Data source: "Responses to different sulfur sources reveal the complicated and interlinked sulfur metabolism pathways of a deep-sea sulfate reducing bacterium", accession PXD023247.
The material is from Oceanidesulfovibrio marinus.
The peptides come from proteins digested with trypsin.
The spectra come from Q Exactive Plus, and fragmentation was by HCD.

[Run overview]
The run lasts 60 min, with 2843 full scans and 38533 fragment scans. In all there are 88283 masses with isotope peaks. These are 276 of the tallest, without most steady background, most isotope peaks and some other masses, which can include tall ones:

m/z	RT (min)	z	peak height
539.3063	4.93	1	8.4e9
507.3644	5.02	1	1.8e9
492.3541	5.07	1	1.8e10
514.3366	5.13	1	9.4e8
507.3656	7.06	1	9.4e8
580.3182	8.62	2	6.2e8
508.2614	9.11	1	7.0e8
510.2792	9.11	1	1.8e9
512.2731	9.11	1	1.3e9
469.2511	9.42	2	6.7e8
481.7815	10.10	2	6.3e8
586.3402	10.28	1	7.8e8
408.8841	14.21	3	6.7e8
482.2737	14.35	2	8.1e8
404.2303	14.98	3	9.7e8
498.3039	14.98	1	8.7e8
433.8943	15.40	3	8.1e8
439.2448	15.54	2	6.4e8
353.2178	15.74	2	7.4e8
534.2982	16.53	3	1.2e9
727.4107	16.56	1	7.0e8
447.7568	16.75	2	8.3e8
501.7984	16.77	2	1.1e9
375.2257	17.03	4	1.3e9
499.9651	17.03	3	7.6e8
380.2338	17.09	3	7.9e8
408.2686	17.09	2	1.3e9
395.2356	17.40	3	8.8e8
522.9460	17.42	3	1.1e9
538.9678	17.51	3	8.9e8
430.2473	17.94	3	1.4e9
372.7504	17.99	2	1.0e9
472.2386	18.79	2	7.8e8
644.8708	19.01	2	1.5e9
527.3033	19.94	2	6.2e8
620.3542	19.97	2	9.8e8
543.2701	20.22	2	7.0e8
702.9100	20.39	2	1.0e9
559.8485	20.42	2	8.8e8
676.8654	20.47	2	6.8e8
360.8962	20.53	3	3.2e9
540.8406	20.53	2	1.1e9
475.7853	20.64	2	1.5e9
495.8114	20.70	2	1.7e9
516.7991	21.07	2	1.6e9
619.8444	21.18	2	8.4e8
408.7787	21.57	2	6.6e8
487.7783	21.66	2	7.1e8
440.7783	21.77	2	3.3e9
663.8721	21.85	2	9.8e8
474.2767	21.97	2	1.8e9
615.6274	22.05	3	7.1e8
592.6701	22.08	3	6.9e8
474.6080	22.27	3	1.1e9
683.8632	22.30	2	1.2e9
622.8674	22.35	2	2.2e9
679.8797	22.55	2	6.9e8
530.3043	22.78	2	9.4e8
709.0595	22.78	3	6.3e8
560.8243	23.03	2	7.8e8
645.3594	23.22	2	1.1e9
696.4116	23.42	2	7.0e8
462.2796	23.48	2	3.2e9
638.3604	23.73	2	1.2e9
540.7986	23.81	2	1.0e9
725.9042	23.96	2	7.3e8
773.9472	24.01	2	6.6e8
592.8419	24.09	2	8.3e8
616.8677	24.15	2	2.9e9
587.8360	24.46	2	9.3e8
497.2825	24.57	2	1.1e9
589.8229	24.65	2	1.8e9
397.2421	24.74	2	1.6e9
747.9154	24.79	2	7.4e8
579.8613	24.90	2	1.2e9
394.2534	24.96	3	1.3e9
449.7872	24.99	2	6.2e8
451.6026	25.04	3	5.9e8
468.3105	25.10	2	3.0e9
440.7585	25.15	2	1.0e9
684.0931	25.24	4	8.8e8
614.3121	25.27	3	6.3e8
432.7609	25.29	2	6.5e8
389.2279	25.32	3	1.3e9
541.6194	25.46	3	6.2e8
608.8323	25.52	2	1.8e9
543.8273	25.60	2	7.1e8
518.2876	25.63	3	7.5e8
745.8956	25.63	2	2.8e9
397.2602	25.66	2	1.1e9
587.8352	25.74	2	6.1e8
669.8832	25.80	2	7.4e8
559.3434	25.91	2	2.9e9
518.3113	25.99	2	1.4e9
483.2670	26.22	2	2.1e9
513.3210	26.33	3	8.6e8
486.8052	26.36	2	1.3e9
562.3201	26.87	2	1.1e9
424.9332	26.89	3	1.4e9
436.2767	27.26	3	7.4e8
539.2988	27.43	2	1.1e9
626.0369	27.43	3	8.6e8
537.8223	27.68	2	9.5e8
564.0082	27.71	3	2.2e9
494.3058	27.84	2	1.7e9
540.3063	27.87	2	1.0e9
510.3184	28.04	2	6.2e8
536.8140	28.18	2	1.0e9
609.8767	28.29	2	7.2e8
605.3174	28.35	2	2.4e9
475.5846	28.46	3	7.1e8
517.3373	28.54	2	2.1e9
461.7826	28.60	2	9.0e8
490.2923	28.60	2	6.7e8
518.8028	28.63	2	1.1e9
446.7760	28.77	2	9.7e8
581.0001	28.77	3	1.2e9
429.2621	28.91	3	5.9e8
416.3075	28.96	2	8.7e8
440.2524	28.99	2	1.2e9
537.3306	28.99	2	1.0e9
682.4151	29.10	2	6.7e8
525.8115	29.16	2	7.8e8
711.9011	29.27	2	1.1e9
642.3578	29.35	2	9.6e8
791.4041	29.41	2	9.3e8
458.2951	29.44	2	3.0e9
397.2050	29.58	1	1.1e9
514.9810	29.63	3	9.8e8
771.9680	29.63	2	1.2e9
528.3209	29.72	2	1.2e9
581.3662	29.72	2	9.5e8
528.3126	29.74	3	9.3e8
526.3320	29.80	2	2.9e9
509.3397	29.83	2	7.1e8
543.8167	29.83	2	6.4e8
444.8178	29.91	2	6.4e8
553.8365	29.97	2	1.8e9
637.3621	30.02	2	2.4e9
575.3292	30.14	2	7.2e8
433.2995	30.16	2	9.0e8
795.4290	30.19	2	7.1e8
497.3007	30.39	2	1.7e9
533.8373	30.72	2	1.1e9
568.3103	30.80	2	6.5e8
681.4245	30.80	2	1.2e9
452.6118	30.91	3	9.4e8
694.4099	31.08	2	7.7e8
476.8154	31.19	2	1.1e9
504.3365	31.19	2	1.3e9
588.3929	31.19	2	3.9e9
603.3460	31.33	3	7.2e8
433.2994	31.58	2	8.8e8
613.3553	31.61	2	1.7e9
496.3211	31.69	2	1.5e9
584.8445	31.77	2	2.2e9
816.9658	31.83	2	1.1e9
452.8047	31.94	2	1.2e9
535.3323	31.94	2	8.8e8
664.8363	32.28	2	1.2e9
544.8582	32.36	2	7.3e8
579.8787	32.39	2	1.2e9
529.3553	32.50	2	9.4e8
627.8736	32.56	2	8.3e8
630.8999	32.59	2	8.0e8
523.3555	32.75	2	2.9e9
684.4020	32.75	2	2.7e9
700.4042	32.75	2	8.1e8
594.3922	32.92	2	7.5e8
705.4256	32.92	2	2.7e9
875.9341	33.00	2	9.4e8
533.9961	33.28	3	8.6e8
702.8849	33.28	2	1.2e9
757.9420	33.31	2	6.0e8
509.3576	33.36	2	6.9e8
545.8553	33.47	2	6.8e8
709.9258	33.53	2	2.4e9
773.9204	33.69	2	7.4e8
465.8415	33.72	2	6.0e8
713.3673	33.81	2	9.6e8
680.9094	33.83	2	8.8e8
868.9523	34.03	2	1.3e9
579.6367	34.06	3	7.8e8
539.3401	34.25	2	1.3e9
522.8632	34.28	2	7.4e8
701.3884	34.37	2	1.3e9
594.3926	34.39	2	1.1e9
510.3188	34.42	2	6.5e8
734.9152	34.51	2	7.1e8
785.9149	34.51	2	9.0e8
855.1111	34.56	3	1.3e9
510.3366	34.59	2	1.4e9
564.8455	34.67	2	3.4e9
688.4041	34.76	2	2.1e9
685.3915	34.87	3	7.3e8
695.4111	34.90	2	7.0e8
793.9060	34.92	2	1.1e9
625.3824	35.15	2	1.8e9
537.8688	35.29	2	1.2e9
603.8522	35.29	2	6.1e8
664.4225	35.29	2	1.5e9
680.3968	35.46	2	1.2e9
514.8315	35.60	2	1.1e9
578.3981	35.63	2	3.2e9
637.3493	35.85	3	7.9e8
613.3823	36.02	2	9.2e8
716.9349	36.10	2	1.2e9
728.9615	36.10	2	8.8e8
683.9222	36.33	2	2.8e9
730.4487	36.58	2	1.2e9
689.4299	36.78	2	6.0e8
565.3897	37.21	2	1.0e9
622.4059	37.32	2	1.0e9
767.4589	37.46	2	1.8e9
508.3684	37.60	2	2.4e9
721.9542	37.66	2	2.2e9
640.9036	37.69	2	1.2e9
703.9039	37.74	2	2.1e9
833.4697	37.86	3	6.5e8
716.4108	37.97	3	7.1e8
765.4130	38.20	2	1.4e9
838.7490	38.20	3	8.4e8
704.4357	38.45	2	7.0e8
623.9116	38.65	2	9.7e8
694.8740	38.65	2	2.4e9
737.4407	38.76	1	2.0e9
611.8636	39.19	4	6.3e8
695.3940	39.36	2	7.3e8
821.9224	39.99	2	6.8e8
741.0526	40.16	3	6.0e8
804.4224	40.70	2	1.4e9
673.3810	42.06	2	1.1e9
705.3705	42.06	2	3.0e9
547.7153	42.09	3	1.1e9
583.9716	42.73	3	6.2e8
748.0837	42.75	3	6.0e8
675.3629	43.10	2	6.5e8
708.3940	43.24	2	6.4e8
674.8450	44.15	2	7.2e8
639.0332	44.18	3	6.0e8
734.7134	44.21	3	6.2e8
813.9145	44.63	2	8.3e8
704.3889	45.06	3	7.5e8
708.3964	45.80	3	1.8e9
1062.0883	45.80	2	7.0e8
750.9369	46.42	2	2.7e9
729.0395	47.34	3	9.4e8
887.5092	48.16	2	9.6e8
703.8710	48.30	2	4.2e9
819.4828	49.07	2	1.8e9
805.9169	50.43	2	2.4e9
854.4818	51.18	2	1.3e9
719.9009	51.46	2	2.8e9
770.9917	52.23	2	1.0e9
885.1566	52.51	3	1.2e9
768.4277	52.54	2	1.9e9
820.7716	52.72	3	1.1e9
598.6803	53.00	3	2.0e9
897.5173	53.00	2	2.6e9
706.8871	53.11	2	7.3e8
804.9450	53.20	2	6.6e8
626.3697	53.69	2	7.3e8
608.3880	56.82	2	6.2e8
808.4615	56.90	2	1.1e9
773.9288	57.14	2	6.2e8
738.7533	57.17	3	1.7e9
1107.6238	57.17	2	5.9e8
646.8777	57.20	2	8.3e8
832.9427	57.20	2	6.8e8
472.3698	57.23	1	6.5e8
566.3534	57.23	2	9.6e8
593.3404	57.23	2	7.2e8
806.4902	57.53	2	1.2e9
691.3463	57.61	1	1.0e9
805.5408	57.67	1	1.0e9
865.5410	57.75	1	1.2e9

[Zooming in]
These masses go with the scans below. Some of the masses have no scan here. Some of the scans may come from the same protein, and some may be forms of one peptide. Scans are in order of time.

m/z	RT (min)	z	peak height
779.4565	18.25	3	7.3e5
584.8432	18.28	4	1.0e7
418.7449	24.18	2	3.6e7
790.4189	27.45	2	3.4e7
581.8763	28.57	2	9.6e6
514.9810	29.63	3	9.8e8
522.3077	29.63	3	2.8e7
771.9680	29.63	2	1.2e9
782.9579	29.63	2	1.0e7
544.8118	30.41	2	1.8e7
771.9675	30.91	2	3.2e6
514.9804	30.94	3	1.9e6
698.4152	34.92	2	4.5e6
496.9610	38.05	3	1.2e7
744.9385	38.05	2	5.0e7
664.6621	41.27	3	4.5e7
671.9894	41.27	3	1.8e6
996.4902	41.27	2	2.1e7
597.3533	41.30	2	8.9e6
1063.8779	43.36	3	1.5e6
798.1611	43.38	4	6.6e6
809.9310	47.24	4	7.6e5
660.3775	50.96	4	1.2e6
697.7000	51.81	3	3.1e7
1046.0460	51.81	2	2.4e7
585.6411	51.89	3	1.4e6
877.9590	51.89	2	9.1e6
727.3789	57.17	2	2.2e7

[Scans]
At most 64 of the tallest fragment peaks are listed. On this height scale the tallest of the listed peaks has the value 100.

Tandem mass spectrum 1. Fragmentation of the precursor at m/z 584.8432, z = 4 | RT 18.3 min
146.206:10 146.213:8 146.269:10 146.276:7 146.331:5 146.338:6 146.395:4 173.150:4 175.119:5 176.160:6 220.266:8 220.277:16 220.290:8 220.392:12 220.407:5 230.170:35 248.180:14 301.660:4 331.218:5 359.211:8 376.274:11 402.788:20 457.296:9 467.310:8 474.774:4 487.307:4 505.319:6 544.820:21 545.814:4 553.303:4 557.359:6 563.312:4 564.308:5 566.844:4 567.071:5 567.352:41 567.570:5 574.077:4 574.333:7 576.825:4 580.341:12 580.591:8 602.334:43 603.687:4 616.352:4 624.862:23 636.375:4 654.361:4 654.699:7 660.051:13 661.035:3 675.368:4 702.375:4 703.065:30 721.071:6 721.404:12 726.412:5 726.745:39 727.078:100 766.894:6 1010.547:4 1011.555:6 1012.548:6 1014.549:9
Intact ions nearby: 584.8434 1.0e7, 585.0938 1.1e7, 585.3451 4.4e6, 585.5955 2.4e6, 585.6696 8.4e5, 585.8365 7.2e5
Peptide call: (tmt)-EAVSK(tmt)DDAEEAK(tmt)K(tmt)
Probability correct: 0.99
Competing matches: -
From: Large ribosomal subunit protein bL12 (rplL, A0A6P1ZGX8)
Assigned peaks:
mz,ion
230.170,whole tag
331.218,a1+
359.211,b1+
376.274,y1+
402.788,y3++
467.310,y4++
487.307,b5++
544.820,b6++
567.352,y6++
574.333,y9+++
580.341,precursor-H2O++++
580.591,precursor-NH3++++
602.334,b7++
616.352,b4+
624.862,y7++
636.375,y11+++
654.361,b12+++
654.699,b12+++ M+1
660.051,y12+++
702.375,b9++
766.894,b10++

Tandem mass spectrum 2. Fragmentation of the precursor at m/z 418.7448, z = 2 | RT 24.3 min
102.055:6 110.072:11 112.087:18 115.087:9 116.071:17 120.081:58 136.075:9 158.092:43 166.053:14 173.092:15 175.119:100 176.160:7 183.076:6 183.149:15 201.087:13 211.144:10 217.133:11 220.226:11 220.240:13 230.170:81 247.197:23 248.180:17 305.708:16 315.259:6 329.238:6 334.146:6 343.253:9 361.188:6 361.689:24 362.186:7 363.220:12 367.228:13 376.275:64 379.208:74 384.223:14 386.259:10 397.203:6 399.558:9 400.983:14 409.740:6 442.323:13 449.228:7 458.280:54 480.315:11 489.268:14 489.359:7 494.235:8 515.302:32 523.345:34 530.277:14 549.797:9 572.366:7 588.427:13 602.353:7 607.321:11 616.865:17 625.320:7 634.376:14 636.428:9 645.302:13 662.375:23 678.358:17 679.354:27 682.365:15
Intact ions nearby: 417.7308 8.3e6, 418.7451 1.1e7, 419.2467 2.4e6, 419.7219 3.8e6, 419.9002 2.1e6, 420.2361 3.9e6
Peptide call: none found

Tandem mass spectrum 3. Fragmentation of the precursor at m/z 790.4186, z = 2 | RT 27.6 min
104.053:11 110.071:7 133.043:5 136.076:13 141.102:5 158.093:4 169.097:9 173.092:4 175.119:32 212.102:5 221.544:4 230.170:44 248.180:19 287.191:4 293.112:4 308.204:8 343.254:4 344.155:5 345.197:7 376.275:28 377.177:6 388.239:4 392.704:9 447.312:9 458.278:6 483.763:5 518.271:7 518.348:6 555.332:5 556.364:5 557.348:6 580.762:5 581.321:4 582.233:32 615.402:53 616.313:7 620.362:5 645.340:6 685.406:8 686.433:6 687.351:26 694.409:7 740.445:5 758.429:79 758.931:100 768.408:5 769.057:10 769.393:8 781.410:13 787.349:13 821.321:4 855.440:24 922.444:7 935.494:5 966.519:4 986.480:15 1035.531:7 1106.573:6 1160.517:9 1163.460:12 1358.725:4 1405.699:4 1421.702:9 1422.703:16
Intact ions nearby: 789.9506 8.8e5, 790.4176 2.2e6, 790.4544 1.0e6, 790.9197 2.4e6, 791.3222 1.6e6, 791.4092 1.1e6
Peptide call: (tmt)-GTQEYNLALGER
Probability correct: 0.90
Competing matches: -
From: Peptidoglycan-associated lipoprotein (pal, A0A6P1ZKM3)
Assigned peaks:
mz,ion
136.076,imm(Y)
158.093,y1-NH3+
175.119,y1+
230.170,whole tag
287.191,b1+
344.155,y3-NH3+
388.239,b2+
645.340,b4+
781.410,precursor-H2O++
922.444,b6+
935.494,y8+
1035.531,b7+
1106.573,b8+
1405.699,b11+

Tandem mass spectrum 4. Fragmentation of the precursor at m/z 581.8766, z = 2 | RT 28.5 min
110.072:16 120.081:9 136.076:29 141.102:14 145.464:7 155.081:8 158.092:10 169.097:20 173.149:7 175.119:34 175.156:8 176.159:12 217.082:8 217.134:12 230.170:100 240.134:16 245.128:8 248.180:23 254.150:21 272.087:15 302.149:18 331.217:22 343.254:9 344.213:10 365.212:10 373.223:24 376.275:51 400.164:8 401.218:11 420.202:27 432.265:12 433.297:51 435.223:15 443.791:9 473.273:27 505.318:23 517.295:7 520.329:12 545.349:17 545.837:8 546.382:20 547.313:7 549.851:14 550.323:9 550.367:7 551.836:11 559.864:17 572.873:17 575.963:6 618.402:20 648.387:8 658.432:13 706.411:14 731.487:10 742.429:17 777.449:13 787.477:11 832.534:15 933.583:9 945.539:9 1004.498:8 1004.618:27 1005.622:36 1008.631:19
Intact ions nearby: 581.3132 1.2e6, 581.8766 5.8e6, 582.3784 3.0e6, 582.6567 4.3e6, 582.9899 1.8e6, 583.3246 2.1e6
Peptide call: unassigned

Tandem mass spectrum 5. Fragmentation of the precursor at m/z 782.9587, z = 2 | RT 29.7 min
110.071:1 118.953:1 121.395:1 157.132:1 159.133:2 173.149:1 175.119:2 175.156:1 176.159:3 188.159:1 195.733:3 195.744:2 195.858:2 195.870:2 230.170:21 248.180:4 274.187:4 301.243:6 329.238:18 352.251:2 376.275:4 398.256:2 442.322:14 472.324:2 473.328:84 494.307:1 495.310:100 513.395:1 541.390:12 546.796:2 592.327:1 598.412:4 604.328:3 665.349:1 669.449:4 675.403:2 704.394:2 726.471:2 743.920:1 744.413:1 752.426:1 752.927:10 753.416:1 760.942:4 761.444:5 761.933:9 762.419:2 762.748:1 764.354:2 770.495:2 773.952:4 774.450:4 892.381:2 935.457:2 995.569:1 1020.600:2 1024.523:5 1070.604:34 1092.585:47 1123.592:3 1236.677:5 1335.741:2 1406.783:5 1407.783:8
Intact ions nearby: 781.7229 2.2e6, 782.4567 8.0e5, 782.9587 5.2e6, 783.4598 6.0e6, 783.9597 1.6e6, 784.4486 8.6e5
Peptide call: (tmt)-VLVGATGQDPK(tmt) + a sodium ion in place of a proton (+21.982 Da) (site open)
Probability correct: 0.90
Competing matches: -
From: Iron-sulfur cluster carrier protein (DQK91_17290, A0A6P1ZEL3)
Assigned peaks:
mz,ion
230.170,whole tag
301.243,a1+
329.238,b1+
376.275,y1+
442.322,b2+
473.328,y2+
513.395,a3+
541.390,b3+
592.327,y3-H2O+
598.412,b4+
669.449,b5+
770.495,b6+
773.952,precursor-H2O++
774.450,precursor-NH3++
1024.523,y8+
1092.585,b9+
1123.592,y9+
1236.677,y10+

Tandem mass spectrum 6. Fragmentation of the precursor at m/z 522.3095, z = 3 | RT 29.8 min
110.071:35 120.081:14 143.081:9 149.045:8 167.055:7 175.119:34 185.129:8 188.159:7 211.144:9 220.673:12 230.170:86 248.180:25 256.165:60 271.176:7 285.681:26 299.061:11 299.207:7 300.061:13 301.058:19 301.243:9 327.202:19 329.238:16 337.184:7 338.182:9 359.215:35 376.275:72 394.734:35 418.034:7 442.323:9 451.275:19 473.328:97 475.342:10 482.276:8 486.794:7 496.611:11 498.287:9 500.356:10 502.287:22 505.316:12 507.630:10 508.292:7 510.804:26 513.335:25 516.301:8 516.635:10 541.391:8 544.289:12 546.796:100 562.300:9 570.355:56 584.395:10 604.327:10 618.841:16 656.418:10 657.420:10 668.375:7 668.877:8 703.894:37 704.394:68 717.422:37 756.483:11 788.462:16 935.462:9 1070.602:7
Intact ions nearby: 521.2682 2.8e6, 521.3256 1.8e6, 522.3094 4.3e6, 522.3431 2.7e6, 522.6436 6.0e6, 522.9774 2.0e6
Same neutral mass as scan 5, in a different charge state and at about the same time. The peaks in common include scan 5's b1+, b2+, b3+, y1+ and y2+.
Peptide call: (tmt)-VLVGATGQDPK(tmt) plus a sodium ion in place of a proton (+21.982 Da), site not determined
Probability correct: 0.90
Competing matches: -
From: Iron-sulfur cluster carrier protein (DQK91_17290, A0A6P1ZEL3)
Assigned peaks:
mz,ion
230.170,whole tag
301.243,a1+
329.238,b1+
376.275,y1+
442.323,b2+
473.328,y2+
516.301,precursor-H2O+++
516.635,precursor-NH3+++
541.391,b3+
562.300,y9++
618.841,y10++

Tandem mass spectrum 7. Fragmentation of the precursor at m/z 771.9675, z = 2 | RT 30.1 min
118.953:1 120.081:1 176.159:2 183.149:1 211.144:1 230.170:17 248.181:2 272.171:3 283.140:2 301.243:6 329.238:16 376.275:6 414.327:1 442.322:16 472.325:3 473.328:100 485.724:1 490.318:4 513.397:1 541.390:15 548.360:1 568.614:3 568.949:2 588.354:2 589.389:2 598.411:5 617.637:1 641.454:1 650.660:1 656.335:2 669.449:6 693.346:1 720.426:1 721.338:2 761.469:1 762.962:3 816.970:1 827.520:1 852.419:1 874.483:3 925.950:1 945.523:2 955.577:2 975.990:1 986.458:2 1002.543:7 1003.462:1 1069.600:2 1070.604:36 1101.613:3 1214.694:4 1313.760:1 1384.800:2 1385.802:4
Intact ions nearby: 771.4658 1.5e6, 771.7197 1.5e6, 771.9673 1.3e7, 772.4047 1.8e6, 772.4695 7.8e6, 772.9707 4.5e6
Relative to scan 5, this peptide measures about 21.98 Da lighter. Recurring here: scan 5's b1+, b2+, b3+, b4+, b5+, y1+ and y2+. Shifted by that mass: that scan's b9+ to 1070.604, y8+ to 1002.543, y9+ to 1101.613, y10+ to 1214.694.
Peptide call: (tmt)-VLVGATGQDPK(tmt)
Probability correct: 0.99
Competing matches: -
From: Iron-sulfur cluster carrier protein (DQK91_17290, A0A6P1ZEL3)
Assigned peaks:
mz,ion
230.170,whole tag
301.243,a1+
329.238,b1+
376.275,y1+
414.327,a2+
442.322,b2+
473.328,y2+
513.397,a3+
541.390,b3+
588.354,y3+
598.411,b4+
641.454,a5+
669.449,b5+
762.962,precursor-H2O++
827.520,b7+
874.483,y6+
945.523,y7+
955.577,b8+
1002.543,y8+
1070.604,b9+
1101.613,y9+
1214.694,y10+

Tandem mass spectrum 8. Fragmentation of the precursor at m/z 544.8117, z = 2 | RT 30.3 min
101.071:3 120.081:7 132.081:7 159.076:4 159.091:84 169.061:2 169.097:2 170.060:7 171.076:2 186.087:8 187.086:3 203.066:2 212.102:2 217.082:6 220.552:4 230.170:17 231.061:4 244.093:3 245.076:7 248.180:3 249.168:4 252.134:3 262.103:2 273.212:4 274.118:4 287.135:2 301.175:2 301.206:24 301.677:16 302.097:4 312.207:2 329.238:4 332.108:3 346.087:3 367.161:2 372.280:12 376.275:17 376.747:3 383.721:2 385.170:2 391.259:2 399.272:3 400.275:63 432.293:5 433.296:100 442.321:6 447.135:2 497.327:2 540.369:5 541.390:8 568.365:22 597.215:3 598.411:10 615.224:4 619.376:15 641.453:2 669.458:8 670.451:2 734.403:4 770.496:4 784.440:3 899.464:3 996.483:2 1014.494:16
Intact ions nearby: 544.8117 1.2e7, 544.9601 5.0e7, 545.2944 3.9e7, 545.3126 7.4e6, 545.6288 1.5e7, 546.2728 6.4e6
Compared with scan 7, this peptide measures about 454.31 Da lighter. Shared peaks include that scan's b1+, b2+, b3+ and b4+.
Peptide call: (tmt)-VLVGATGQD
Probability correct: 0.90
Competing matches: -
From: Iron-sulfur cluster carrier protein (DQK91_17290, A0A6P1ZEL3)
Assigned peaks:
mz,ion
101.071,imm(Q)
230.170,whole tag
244.093,y2-H2O+
245.076,y2-NH3+
262.103,y2+
302.097,y3-NH3+
329.238,b1+
442.321,b2+
541.390,b3+
598.411,b4+
770.496,b6+

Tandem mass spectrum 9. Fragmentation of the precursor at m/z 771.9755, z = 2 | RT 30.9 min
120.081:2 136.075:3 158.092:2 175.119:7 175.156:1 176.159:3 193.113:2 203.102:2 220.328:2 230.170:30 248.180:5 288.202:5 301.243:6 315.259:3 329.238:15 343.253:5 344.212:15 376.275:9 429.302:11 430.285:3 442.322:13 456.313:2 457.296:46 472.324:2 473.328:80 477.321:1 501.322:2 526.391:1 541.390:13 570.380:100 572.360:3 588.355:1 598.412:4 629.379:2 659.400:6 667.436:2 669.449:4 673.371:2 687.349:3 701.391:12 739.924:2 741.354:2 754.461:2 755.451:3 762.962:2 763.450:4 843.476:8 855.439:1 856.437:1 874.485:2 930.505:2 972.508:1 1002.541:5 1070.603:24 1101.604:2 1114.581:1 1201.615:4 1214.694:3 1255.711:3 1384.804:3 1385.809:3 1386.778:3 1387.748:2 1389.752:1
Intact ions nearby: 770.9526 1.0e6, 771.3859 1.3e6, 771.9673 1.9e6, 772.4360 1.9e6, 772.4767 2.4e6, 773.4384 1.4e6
The same precursor as scan 7. Shared peaks include that scan's b9+, y1+, y2+, y3+, y6+, y8+, y9+ and y10+.
Peptide call: (tmt)-VLVGATGQDPK(tmt)
Probability correct: 0.90
Competing matches: -
From: Iron-sulfur cluster carrier protein (DQK91_17290, A0A6P1ZEL3)
Assigned peaks:
mz,ion
230.170,whole tag
301.243,a1+
329.238,b1+
376.275,y1+
442.322,b2+
473.328,y2+
541.390,b3+
588.355,y3+
598.412,b4+
669.449,b5+
762.962,precursor-H2O++
763.450,precursor-NH3++
874.485,y6+
1002.541,y8+
1070.603,b9+
1101.604,y9+
1214.694,y10+

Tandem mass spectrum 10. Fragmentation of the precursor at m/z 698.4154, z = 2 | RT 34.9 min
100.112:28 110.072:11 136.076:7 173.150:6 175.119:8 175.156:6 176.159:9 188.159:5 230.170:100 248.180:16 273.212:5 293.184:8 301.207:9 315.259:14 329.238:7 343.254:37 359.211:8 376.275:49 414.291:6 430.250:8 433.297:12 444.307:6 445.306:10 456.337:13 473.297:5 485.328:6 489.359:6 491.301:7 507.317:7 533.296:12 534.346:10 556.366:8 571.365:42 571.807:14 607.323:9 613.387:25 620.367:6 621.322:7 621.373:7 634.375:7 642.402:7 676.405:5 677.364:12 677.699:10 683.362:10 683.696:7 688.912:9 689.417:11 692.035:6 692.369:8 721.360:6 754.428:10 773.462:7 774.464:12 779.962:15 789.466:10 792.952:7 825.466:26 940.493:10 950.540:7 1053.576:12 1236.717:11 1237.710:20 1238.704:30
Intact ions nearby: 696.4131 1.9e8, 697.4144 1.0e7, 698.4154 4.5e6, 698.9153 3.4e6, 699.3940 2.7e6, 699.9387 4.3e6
Peptide call: (tmt)-LLDAGYTGK(tmt)
Probability correct: 0.99
Competing matches: -
From: CoA-binding protein (E8L03_07870, A0ABX6NE19)
Assigned peaks:
mz,ion
136.076,imm(Y)
230.170,whole tag
315.259,a1+
343.254,b1+
376.275,y1+
433.297,y2+
456.337,b2+
534.346,y3+
571.365,b3+
642.402,b4+
689.417,precursor-H2O++
754.428,y5+
825.466,y6+
940.493,y7+
1053.576,y8+

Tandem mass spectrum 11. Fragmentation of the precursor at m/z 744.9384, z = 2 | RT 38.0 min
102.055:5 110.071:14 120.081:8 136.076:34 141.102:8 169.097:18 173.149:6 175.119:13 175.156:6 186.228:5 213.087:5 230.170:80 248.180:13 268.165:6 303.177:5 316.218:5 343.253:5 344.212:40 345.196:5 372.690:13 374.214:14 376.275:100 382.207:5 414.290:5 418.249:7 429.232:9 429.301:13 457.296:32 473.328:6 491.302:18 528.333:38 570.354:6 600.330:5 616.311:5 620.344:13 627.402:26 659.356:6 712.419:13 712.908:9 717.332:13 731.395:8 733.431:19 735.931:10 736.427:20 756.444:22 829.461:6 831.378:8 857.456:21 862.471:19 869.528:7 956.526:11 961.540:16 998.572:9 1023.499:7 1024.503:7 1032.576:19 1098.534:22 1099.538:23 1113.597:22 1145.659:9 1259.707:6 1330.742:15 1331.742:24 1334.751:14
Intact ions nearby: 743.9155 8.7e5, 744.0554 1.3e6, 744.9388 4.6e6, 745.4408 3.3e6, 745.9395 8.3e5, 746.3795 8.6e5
Peptide call: (tmt)-NLAVELEDK(tmt)
Probability correct: 0.99
Competing matches: -
From: TRAP transporter substrate-binding protein (E8L03_15755, A0ABX6NI76)
Assigned peaks:
mz,ion
102.055,imm(E)
230.170,whole tag
316.218,a1+
344.212,b1+
376.275,y1+
429.301,a2+
457.296,b2+
491.302,y2+
528.333,b3+
620.344,y3+
627.402,b4+
733.431,y4+
735.931,precursor-H2O++
736.427,precursor-NH3++
756.444,b5+
862.471,y5+
869.528,b6+
961.540,y6+
998.572,b7+
1032.576,y7+
1113.597,b8+
1145.659,y8+

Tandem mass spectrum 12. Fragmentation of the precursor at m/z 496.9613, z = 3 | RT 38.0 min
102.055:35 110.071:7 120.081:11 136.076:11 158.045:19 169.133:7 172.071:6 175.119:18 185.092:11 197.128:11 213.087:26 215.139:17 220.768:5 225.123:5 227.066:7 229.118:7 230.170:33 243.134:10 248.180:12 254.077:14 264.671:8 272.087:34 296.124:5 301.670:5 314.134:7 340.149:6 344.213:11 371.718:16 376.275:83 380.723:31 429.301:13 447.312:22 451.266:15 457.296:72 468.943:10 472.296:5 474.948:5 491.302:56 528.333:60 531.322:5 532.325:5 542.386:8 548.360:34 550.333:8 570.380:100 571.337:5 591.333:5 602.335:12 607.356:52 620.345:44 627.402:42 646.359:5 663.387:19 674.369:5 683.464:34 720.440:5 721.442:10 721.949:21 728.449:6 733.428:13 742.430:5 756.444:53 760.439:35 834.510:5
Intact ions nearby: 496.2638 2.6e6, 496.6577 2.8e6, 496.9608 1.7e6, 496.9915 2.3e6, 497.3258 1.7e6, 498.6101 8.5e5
Same neutral mass as scan 11, at another charge and at about the same time. The peaks in common include that scan's b2+, b3+, b4+, b5+, y1+, y2+, y3+ and y4+.
Peptide call: (tmt)-NLAVELEDK(tmt)
Probability correct: 0.99
Competing matches: -
From: TRAP transporter substrate-binding protein (E8L03_15755, A0ABX6NI76)
Assigned peaks:
mz,ion
102.055,imm(E)
230.170,whole tag
301.670,y3-H2O++
344.213,b1+
376.275,y1+
429.301,a2+
457.296,b2+
491.302,y2+
528.333,b3+
602.335,y3-H2O+
620.345,y3+
627.402,b4+
728.449,a5+
733.428,y4+
756.444,b5+

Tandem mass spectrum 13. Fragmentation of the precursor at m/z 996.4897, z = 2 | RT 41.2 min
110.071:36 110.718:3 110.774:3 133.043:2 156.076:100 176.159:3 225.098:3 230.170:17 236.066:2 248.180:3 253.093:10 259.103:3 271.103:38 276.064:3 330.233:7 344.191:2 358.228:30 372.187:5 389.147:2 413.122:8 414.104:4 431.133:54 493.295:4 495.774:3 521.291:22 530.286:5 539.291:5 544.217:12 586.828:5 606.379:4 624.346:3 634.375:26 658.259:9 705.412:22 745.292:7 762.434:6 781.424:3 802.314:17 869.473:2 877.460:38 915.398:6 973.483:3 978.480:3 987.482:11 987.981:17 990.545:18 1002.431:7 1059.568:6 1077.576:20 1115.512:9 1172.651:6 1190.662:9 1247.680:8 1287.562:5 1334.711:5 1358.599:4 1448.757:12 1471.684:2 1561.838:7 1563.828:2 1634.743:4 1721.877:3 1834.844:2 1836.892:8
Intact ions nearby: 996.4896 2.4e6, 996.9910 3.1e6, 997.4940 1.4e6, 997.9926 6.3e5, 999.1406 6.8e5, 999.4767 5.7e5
Peptide call: (tmt)-QYLAGDLSLGSNIC(cam)DH
Probability correct: 0.99
Competing matches: -
From: Iron-sulfur cluster carrier protein (DQK91_17290, A0A6P1ZEL3)
Assigned peaks:
mz,ion
110.071,imm(H)
133.043,imm(C(cam))
156.076,y1+
230.170,whole tag
253.093,y2-H2O+
259.103,int GSN
271.103,y2+
276.064,int C(cam)D
330.233,a1+
358.228,b1+
372.187,int LGSN
389.147,int IC(cam)D
413.122,y3-H2O+
431.133,y3+
493.295,a2+
521.291,b2+
544.217,y4+
606.379,a3+
634.375,b3+
658.259,y5+
705.412,b4+
745.292,y6+
762.434,b5+
802.314,y7+
877.460,b6+
915.398,y8+
987.482,precursor-H2O++
987.981,precursor-NH3++
990.545,b7+
1002.431,y9+
1059.568,b8-H2O+
1077.576,b8+
1115.512,y10+
1172.651,b9-H2O+
1190.662,b9+
1247.680,b10+
1287.562,y12+
1334.711,b11+
1358.599,y13+
1448.757,b12+
1471.684,y14+
1561.838,b13+
1634.743,y15+
1721.877,b14+
1836.892,b15+

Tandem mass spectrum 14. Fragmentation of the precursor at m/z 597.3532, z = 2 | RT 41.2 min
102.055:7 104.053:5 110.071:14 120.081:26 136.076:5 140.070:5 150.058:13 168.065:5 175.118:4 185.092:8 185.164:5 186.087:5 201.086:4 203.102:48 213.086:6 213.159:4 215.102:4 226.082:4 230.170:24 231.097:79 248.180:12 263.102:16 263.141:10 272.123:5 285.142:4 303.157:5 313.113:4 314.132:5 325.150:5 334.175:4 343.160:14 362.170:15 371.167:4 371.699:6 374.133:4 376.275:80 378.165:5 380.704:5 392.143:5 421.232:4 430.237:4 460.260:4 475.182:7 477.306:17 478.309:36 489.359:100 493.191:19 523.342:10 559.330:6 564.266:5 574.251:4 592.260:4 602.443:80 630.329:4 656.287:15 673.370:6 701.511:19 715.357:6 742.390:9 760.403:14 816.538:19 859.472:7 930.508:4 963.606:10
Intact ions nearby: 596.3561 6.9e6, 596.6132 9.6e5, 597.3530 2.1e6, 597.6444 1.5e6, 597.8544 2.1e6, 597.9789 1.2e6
Peptide call: TEFDVILK(tmt)
Probability correct: 0.99
Competing matches: -
From: Large ribosomal subunit protein bL12 (rplL, A0A6P1ZGX8)
Assigned peaks:
mz,ion
102.055,imm(E)
120.081,imm(F)
185.164,int VI-CO
203.102,a2+
213.086,b2-H2O+
213.159,int VI
215.102,int DV
230.170,whole tag
231.097,b2+
263.102,int FD
362.170,int FDV
374.133,int EFD-H2O
376.275,y1+
378.165,b3+
392.143,int EFD
475.182,b4-H2O+
489.359,y2+
493.191,b4+
564.266,a5+
574.251,b5-H2O+
592.260,b5+
602.443,y3+
701.511,y4+
816.538,y5+
963.606,y6+

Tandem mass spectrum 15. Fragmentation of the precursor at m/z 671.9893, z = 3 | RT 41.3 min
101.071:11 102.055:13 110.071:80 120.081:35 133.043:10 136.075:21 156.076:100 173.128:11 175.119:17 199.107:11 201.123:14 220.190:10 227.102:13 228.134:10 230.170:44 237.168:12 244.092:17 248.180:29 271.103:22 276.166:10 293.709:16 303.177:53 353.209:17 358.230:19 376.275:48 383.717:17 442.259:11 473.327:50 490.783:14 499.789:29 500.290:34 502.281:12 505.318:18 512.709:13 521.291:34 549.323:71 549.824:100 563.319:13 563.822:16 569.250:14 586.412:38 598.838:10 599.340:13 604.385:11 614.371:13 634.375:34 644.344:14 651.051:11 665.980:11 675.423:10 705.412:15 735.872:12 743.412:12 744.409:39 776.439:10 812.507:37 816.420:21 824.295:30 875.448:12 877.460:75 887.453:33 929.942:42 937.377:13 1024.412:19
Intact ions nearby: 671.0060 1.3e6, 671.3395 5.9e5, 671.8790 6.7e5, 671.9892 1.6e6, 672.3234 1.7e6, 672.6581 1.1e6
Relative to scan 13, the neutral mass is about 21.98 Da heavier. The peaks in common include scan 13's b1+, b2+, b3+, b4+, b6+ and y1+. Shifted by that mass: that scan's y7+ to 824.295, y8+ to 937.377, y9+ to 1024.412.
Peptide call: (tmt)-QYLAGDLSLGSNIC(cam)DH with a sodium ion in place of a proton (+21.982 Da); the site is not settled
Probability correct: 0.90
Competing matches: -
From: Iron-sulfur cluster carrier protein (DQK91_17290, A0A6P1ZEL3)
Assigned peaks:
mz,ion
101.071,imm(Q)
110.071,imm(H)
133.043,imm(C(cam))
136.075,imm(Y)
156.076,y1+
230.170,whole tag
244.092,int AGD
358.230,b1+
512.709,y9++
521.291,b2+
569.250,y10++
634.375,b3+
665.980,precursor-H2O+++
705.412,b4+
824.295,y7+
877.460,b6+
937.377,y8+
1024.412,y9+

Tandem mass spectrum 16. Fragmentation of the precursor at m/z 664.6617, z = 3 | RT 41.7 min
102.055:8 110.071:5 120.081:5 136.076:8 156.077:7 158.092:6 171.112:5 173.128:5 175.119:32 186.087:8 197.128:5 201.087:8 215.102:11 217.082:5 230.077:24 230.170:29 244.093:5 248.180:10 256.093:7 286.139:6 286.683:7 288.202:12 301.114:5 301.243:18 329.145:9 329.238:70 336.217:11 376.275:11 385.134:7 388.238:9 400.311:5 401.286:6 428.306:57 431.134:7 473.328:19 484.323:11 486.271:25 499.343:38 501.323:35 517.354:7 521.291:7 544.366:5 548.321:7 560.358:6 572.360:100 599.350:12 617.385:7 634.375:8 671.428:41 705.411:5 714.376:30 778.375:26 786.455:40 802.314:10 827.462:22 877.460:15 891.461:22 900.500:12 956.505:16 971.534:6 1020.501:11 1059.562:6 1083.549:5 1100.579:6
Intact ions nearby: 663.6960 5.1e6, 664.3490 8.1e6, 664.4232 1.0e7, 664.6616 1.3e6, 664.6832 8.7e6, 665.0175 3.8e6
Same neutral mass as scan 13, in a different charge state. The peaks in common include that scan's b2+, b3+, b4+, b6+, y1+, y3+ and y7+.
Peptide call: (tmt)-QYLAGDLSLGSNIC(cam)DH
Probability correct: 0.90
Competing matches: -
From: Iron-sulfur cluster carrier protein (DQK91_17290, A0A6P1ZEL3)
Assigned peaks:
mz,ion
110.071,imm(H)
136.076,imm(Y)
156.077,y1+
230.170,whole tag
431.134,y3+
521.291,b2+
634.375,b3+
705.411,b4+
802.314,y7+
877.460,b6+
1059.562,b8-H2O+
Looks chimeric with: (tmt)-GTIAVDNAELDDM(ox)ILR (3+), giving y1+ 175.119, y2+ 288.202, b2+ 388.238, y3+ 401.286, b3+ 501.323, y4+ 548.321, b4+ 572.360, b5+ 671.428, y6+ 778.375, b6+ 786.455, y7+ 891.461, b7+ 900.500, b8+ 971.534, y8+ 1020.501, b9+ 1100.579

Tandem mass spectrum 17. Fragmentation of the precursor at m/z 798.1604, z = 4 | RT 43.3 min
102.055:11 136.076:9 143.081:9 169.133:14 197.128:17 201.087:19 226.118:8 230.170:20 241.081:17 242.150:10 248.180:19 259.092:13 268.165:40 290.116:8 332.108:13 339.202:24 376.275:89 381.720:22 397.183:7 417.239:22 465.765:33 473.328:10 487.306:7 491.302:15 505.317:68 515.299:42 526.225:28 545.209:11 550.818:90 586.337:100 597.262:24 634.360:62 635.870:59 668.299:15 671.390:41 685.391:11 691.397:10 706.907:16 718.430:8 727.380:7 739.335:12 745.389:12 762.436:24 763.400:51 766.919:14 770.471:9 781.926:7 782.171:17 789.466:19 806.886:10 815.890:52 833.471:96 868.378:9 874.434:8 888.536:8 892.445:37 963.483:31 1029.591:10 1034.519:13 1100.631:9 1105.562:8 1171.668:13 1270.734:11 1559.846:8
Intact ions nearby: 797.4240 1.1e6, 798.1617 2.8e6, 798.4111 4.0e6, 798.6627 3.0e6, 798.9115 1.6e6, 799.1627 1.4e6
Peptide call: (tmt)-FGVSAAAPVAAVAAM(ox)PGAGGGEAAAEEEEK(tmt)
Probability correct: 0.99
Competing matches: -
From: Large ribosomal subunit protein bL12 (rplL, A0A6P1ZGX8)
Assigned peaks:
mz,ion
102.055,imm(E)
143.081,int AA
169.133,int PV-CO
197.128,int PV
201.087,int EA
226.118,int PGA
230.170,whole tag
241.081,int EE-H2O
242.150,int VAA
259.092,int EE
268.165,int APV
290.116,int AAM(ox)
339.202,int AAPV
376.275,y1+
397.183,int PGAGGG
487.306,y2-H2O+
505.317,y2+
634.360,y3+
691.397,b5+
745.389,y4-H2O+
762.436,b6+
763.400,y4+
806.886,y15-H2O++
815.890,y15++
833.471,b7+
874.434,y5-H2O+
892.445,y5+
963.483,y6+
1029.591,b9+
1034.519,y7+
1100.631,b10+
1105.562,y8+
1171.668,b11+
1270.734,b12+
1559.846,b15+

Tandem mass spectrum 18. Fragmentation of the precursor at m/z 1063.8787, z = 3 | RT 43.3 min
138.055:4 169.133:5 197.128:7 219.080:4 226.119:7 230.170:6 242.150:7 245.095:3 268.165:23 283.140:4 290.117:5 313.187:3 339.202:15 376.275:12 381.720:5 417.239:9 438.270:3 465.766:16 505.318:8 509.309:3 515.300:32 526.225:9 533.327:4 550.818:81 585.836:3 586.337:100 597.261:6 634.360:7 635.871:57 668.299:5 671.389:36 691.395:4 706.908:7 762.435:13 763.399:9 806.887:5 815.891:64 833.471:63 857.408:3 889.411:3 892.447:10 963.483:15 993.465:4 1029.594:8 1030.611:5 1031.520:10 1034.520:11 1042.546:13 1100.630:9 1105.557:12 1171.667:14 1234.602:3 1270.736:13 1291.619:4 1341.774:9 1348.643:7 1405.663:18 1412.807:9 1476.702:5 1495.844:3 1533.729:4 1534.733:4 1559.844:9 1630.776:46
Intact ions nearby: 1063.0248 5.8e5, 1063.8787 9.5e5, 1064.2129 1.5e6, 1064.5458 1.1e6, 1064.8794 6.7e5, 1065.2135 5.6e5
The same neutral mass as scan 17, in a different charge state and at about the same time. The peaks in common include that scan's y2+, y3+, y4+, y5+, y6+, y7+, y8+ and y15++.
Peptide call: (tmt)-FGVSAAAPVAAVAAM(ox)PGAGGGEAAAEEEEK(tmt)
Probability correct: 0.99
Competing matches: -
From: Large ribosomal subunit protein bL12 (rplL, A0A6P1ZGX8)
Assigned peaks:
mz,ion
169.133,int PV-CO
197.128,int PV
219.080,int AM(ox)
226.119,int PGA
230.170,whole tag
242.150,int VAA
245.095,int M(ox)P
268.165,int APV
283.140,int PGAG
290.117,int AAM(ox)
313.187,int AAVA
339.202,int AAPV
376.275,y1+
438.270,int PVAAV
505.318,y2+
509.309,int PVAAVA
533.327,b3+
634.360,y3+
691.395,b5+
762.435,b6+
763.399,y4+
806.887,y15-H2O++
815.891,y15++
833.471,b7+
857.408,y16-CH4SO++
889.411,y16++
892.447,y5+
963.483,y6+
1029.594,b9+
1034.520,y7+
1042.546,precursor-CH4SO+++
1100.630,b10+
1105.557,y8+
1171.667,b11+
1234.602,y9+
1270.736,b12+
1291.619,y10+
1341.774,b13+
1348.643,y11+
1405.663,y12+
1412.807,b14+
1476.702,y13+
1495.844,b15-CH4SO+
1533.729,y14+
1534.733,y14+ M+1
1559.844,b15+
1630.776,y15+

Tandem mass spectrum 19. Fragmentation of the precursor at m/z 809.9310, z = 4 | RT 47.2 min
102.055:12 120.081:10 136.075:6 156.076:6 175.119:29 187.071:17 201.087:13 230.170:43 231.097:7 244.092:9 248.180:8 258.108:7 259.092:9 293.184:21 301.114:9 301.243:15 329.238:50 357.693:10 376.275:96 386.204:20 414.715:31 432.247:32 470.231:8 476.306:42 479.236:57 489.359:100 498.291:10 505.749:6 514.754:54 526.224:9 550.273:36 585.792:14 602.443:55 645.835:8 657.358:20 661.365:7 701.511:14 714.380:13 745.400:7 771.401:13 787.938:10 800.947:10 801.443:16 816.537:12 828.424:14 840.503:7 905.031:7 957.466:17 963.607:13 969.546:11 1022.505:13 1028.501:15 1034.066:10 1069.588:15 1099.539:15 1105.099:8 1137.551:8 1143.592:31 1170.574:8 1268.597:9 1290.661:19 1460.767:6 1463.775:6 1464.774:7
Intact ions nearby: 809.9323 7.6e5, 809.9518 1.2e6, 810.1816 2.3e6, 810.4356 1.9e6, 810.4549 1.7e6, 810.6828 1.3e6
Relative to scan 14, this peptide measures about 2043.00 Da heavier. Shared peaks include that scan's y1+, y2+, y3+, y4+, y5+ and y6+.
Peptide call: (tmt)-AMPGAGGGEAAAEEEEK(tmt)TEFDVILK(tmt)
Probability correct: 0.99
Competing matches: -
From: Large ribosomal subunit protein bL12 (rplL, A0A6P1ZGX8)
Assigned peaks:
mz,ion
102.055,imm(E)
120.081,imm(F)
187.071,int GE
201.087,int EA
230.170,whole tag
231.097,int TE
244.092,int GGE
258.108,int GEA
259.092,int EE
301.114,int GGGE
376.275,y1+
432.247,b2+
489.359,y2+
602.443,y3+
657.358,b5+
701.511,y4+
714.380,b6+
771.401,b7+
816.537,y5+
828.424,b8+
840.503,y10++
905.031,y11++
957.466,b9+
963.607,y6+
969.546,y12++
1022.505,b17++
1028.501,b10+
1034.066,y13++
1069.588,y14++
1099.539,b11+
1105.099,y15++
1137.551,b19++
1170.574,b12+
1268.597,b21++

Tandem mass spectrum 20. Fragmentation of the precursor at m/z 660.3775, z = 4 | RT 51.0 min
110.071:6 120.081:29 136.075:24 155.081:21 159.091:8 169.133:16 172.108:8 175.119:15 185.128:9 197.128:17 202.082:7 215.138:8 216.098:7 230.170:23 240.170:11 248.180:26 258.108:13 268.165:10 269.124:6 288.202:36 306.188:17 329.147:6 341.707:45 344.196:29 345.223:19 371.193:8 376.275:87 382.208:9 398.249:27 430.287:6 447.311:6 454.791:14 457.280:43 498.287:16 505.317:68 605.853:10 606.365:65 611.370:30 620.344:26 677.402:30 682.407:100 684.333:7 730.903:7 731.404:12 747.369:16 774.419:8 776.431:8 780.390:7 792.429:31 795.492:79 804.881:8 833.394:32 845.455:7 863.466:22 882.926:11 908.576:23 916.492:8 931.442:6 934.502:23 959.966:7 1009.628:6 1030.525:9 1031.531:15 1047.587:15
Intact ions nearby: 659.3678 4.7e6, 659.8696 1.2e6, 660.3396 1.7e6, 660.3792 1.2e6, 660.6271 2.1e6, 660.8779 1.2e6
Peptide call: (tmt)-GPNLAIITNSGGPGILAADATEK(tmt)
Probability correct: 0.99
Competing matches: -
From: CoA-binding protein (E8L03_07870, A0ABX6NE19)
Assigned peaks:
mz,ion
155.081,int GP
185.128,int LA
197.128,int IT-H2O
202.082,int NS
215.138,int IT
216.098,int TN
230.170,whole tag
258.108,int AAD
268.165,int PGI
269.124,int GGPG
329.147,int AADA
371.193,int LAAD
376.275,y1+
498.287,b3+
505.317,y2+
606.365,y3+
611.370,b4+
677.402,y4+
682.407,b5+
774.419,y5-H2O+
792.429,y5+
795.492,b6+
845.455,y6-H2O+
863.466,y6+
908.576,b7+
916.492,y7-H2O+
934.502,y7+
1009.628,b8+
1047.587,y8+

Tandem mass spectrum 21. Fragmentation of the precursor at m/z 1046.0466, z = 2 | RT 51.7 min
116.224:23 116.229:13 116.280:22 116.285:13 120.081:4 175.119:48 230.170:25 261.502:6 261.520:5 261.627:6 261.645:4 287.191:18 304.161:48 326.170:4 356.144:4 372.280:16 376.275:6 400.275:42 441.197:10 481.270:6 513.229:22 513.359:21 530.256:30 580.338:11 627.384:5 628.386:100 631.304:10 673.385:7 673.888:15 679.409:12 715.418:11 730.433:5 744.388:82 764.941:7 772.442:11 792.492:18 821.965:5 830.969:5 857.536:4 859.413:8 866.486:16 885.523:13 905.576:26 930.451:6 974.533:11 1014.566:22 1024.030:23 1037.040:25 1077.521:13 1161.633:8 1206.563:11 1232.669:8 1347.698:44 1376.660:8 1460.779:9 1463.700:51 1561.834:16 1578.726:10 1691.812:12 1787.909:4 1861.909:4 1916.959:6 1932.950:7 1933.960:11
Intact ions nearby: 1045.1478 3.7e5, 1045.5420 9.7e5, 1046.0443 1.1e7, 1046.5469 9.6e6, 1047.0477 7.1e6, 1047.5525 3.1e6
Peptide call: (tmt)-GILDSGIEFADLTPEER
Probability correct: 0.99
Competing matches: -
From: TRAP transporter substrate-binding protein (E8L03_15755, A0ABX6NI76)
Assigned peaks:
mz,ion
120.081,imm(F)
175.119,y1+
230.170,whole tag
287.191,b1+
304.161,y2+
356.144,int PEE
372.280,a2+
400.275,b2+
513.229,y4-NH3+
513.359,b3+
530.256,y4+
628.386,b4+
631.304,y5+
715.418,b5+
744.388,y6+
772.442,b6+
859.413,y7+
885.523,b7+
930.451,y8+
1014.566,b8+
1037.040,precursor-H2O++
1077.521,y9+
1161.633,b9+
1206.563,y10+
1232.669,b10+
1347.698,b11+
1376.660,y12+
1460.779,b12+
1463.700,y13+
1561.834,b13+
1578.726,y14+
1691.812,y15+
1787.909,b15+
1916.959,b16+

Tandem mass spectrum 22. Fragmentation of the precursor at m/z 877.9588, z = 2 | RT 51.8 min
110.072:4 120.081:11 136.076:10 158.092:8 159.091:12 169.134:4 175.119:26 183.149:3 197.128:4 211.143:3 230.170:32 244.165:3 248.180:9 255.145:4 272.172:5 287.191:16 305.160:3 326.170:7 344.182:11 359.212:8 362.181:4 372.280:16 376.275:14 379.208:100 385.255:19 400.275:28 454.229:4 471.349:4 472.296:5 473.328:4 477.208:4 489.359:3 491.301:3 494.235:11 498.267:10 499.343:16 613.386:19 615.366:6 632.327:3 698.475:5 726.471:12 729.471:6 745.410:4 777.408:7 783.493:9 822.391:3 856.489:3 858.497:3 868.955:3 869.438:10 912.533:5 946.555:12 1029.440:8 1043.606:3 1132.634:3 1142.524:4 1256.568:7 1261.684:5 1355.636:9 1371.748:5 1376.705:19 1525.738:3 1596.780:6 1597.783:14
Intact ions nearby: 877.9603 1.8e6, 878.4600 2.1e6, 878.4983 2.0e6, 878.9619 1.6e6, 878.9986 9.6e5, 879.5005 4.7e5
Peptide call: (tmt)-GIVNLGYWEN(deam)GFR
Probability correct: 0.99
Competing matches: -
From: TRAP transporter substrate-binding protein (E8L03_15755, A0ABX6NI76)
Assigned peaks:
mz,ion
120.081,imm(F)
136.076,imm(Y)
158.092,y1-NH3+
159.091,imm(W)
175.119,y1+
230.170,whole tag
287.191,b1+
305.160,y2-NH3+
362.181,y3-NH3+
372.280,a2+
379.208,y3+
400.275,b2+
471.349,a3+
477.208,y4-NH3+
494.235,y4+
499.343,b3+
613.386,b4+
698.475,a5+
726.471,b5+
783.493,b6+
868.955,precursor-H2O++
869.438,precursor-NH3++
946.555,b7+
1029.440,y8+
1132.634,b8+
1142.524,y9+
1256.568,y10+
1261.684,b9+
1355.636,y11+
1376.705,b10+

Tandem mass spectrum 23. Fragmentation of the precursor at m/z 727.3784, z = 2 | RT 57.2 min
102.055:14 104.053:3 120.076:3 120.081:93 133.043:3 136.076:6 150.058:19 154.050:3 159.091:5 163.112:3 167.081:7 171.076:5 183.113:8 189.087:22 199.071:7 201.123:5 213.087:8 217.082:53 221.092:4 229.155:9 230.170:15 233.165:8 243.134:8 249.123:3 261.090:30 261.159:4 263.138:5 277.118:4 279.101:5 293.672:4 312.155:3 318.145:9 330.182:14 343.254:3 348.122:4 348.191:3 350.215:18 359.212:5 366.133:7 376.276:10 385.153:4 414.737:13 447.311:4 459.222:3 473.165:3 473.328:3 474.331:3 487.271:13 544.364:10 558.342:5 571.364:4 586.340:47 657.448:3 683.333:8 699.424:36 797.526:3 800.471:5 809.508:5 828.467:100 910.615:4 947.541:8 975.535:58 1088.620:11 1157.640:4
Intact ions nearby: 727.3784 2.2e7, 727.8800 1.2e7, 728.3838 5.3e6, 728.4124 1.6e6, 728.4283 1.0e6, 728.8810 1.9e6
Peptide call: (tmt)-EQVIEFISEM
Probability correct: 0.99
Competing matches: -
From: Large ribosomal subunit protein bL12 (rplL, A0A6P1ZGX8)
Assigned peaks:
mz,ion
102.055,imm(E)
104.053,imm(M)
120.081,imm(F)
150.058,y1+
183.113,int IS-H2O
189.087,int SE-CO
199.071,int SE-H2O
201.123,int IS
217.082,int SE
230.170,whole tag
233.165,int FI-CO
243.134,int IE
249.123,int EF-CO
261.090,y2-H2O+
261.159,int FI
277.118,int EF
279.101,y2+
330.182,int FIS-H2O
348.122,y3-H2O+
348.191,int FIS
359.212,b1+
366.133,y3+
487.271,b2+
558.342,a3+
586.340,b3+
699.424,b4+
800.471,a5+
828.467,b5+
947.541,a6+
975.535,b6+
1088.620,b7+
1157.640,b8-H2O+

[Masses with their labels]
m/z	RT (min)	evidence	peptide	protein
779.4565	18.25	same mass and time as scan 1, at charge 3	(tmt)-EAVSK(tmt)DDAEEAK(tmt)K(tmt)	rplL
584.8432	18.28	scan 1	(tmt)-EAVSK(tmt)DDAEEAK(tmt)K(tmt)	rplL
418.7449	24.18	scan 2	unknown	-
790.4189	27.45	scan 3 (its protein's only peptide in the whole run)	(tmt)-GTQEYNLALGER	pal (rests on one peptide)
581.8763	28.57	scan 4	unknown	-
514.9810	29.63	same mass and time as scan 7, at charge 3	(tmt)-VLVGATGQDPK(tmt)	Iron-sulfur cluster carrier protein (A0A6P1ZEL3)
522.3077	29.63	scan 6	(tmt)-VLVGATGQDPK(tmt) plus a sodium ion in place of a proton (+21.982 Da), site not determined	Iron-sulfur cluster carrier protein (A0A6P1ZEL3)
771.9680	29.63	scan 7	(tmt)-VLVGATGQDPK(tmt)	Iron-sulfur cluster carrier protein (A0A6P1ZEL3)
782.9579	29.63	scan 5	(tmt)-VLVGATGQDPK(tmt), carrying a sodium ion in place of a proton (+21.982 Da) at an undetermined site	Iron-sulfur cluster carrier protein (A0A6P1ZEL3)
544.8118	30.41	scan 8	(tmt)-VLVGATGQD	Iron-sulfur cluster carrier protein (A0A6P1ZEL3)
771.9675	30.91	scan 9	(tmt)-VLVGATGQDPK(tmt)	Iron-sulfur cluster carrier protein (A0A6P1ZEL3)
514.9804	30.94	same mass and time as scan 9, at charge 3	(tmt)-VLVGATGQDPK(tmt)	Iron-sulfur cluster carrier protein (A0A6P1ZEL3)
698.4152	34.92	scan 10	(tmt)-LLDAGYTGK(tmt)	CoA-binding protein (A0ABX6NE19)
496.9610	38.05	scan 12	(tmt)-NLAVELEDK(tmt)	TRAP transporter substrate-binding protein (A0ABX6NI76)
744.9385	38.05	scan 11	(tmt)-NLAVELEDK(tmt)	TRAP transporter substrate-binding protein (A0ABX6NI76)
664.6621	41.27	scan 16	(tmt)-QYLAGDLSLGSNIC(cam)DH	Iron-sulfur cluster carrier protein (A0A6P1ZEL3)
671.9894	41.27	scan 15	(tmt)-QYLAGDLSLGSNIC(cam)DH plus a sodium ion in place of a proton (+21.982 Da), site not determined	Iron-sulfur cluster carrier protein (A0A6P1ZEL3)
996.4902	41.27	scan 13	(tmt)-QYLAGDLSLGSNIC(cam)DH	Iron-sulfur cluster carrier protein (A0A6P1ZEL3)
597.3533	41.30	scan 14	TEFDVILK(tmt)	rplL
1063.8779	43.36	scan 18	(tmt)-FGVSAAAPVAAVAAM(ox)PGAGGGEAAAEEEEK(tmt)	rplL
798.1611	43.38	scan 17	(tmt)-FGVSAAAPVAAVAAM(ox)PGAGGGEAAAEEEEK(tmt)	rplL
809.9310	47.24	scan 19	(tmt)-AMPGAGGGEAAAEEEEK(tmt)TEFDVILK(tmt)	rplL
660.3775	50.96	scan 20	(tmt)-GPNLAIITNSGGPGILAADATEK(tmt)	CoA-binding protein (A0ABX6NE19)
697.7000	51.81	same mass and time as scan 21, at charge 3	(tmt)-GILDSGIEFADLTPEER	TRAP transporter substrate-binding protein (A0ABX6NI76)
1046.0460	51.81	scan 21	(tmt)-GILDSGIEFADLTPEER	TRAP transporter substrate-binding protein (A0ABX6NI76)
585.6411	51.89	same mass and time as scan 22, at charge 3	(tmt)-GIVNLGYWEN(deam)GFR	TRAP transporter substrate-binding protein (A0ABX6NI76)
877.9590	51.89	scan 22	(tmt)-GIVNLGYWEN(deam)GFR	TRAP transporter substrate-binding protein (A0ABX6NI76)
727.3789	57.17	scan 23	(tmt)-EQVIEFISEM	rplL

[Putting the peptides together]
- Scans 1, 14, 17, 18, 19 and 23: 5 peptides of Large ribosomal subunit protein bL12 (rplL, A0A6P1ZGX8). These scans cover residues 7-16, 32-69 and 106-118 of its 130 residues.
- Scans 5, 6, 7, 8, 9, 13, 15 and 16: 3 peptides of Iron-sulfur cluster carrier protein (DQK91_17290, A0A6P1ZEL3). These scans cover residues 382-392 and 397-412 of its 412 residues.
- Scans 10 and 20: 2 peptides of CoA-binding protein (E8L03_07870, A0ABX6NE19). These scans cover residues 36-44 and 301-323 of its 711 residues.
- Scans 11, 12, 21 and 22: 3 peptides of TRAP transporter substrate-binding protein (E8L03_15755, A0ABX6NI76). These scans cover residues 137-149, 270-278 and 282-298 of its 330 residues.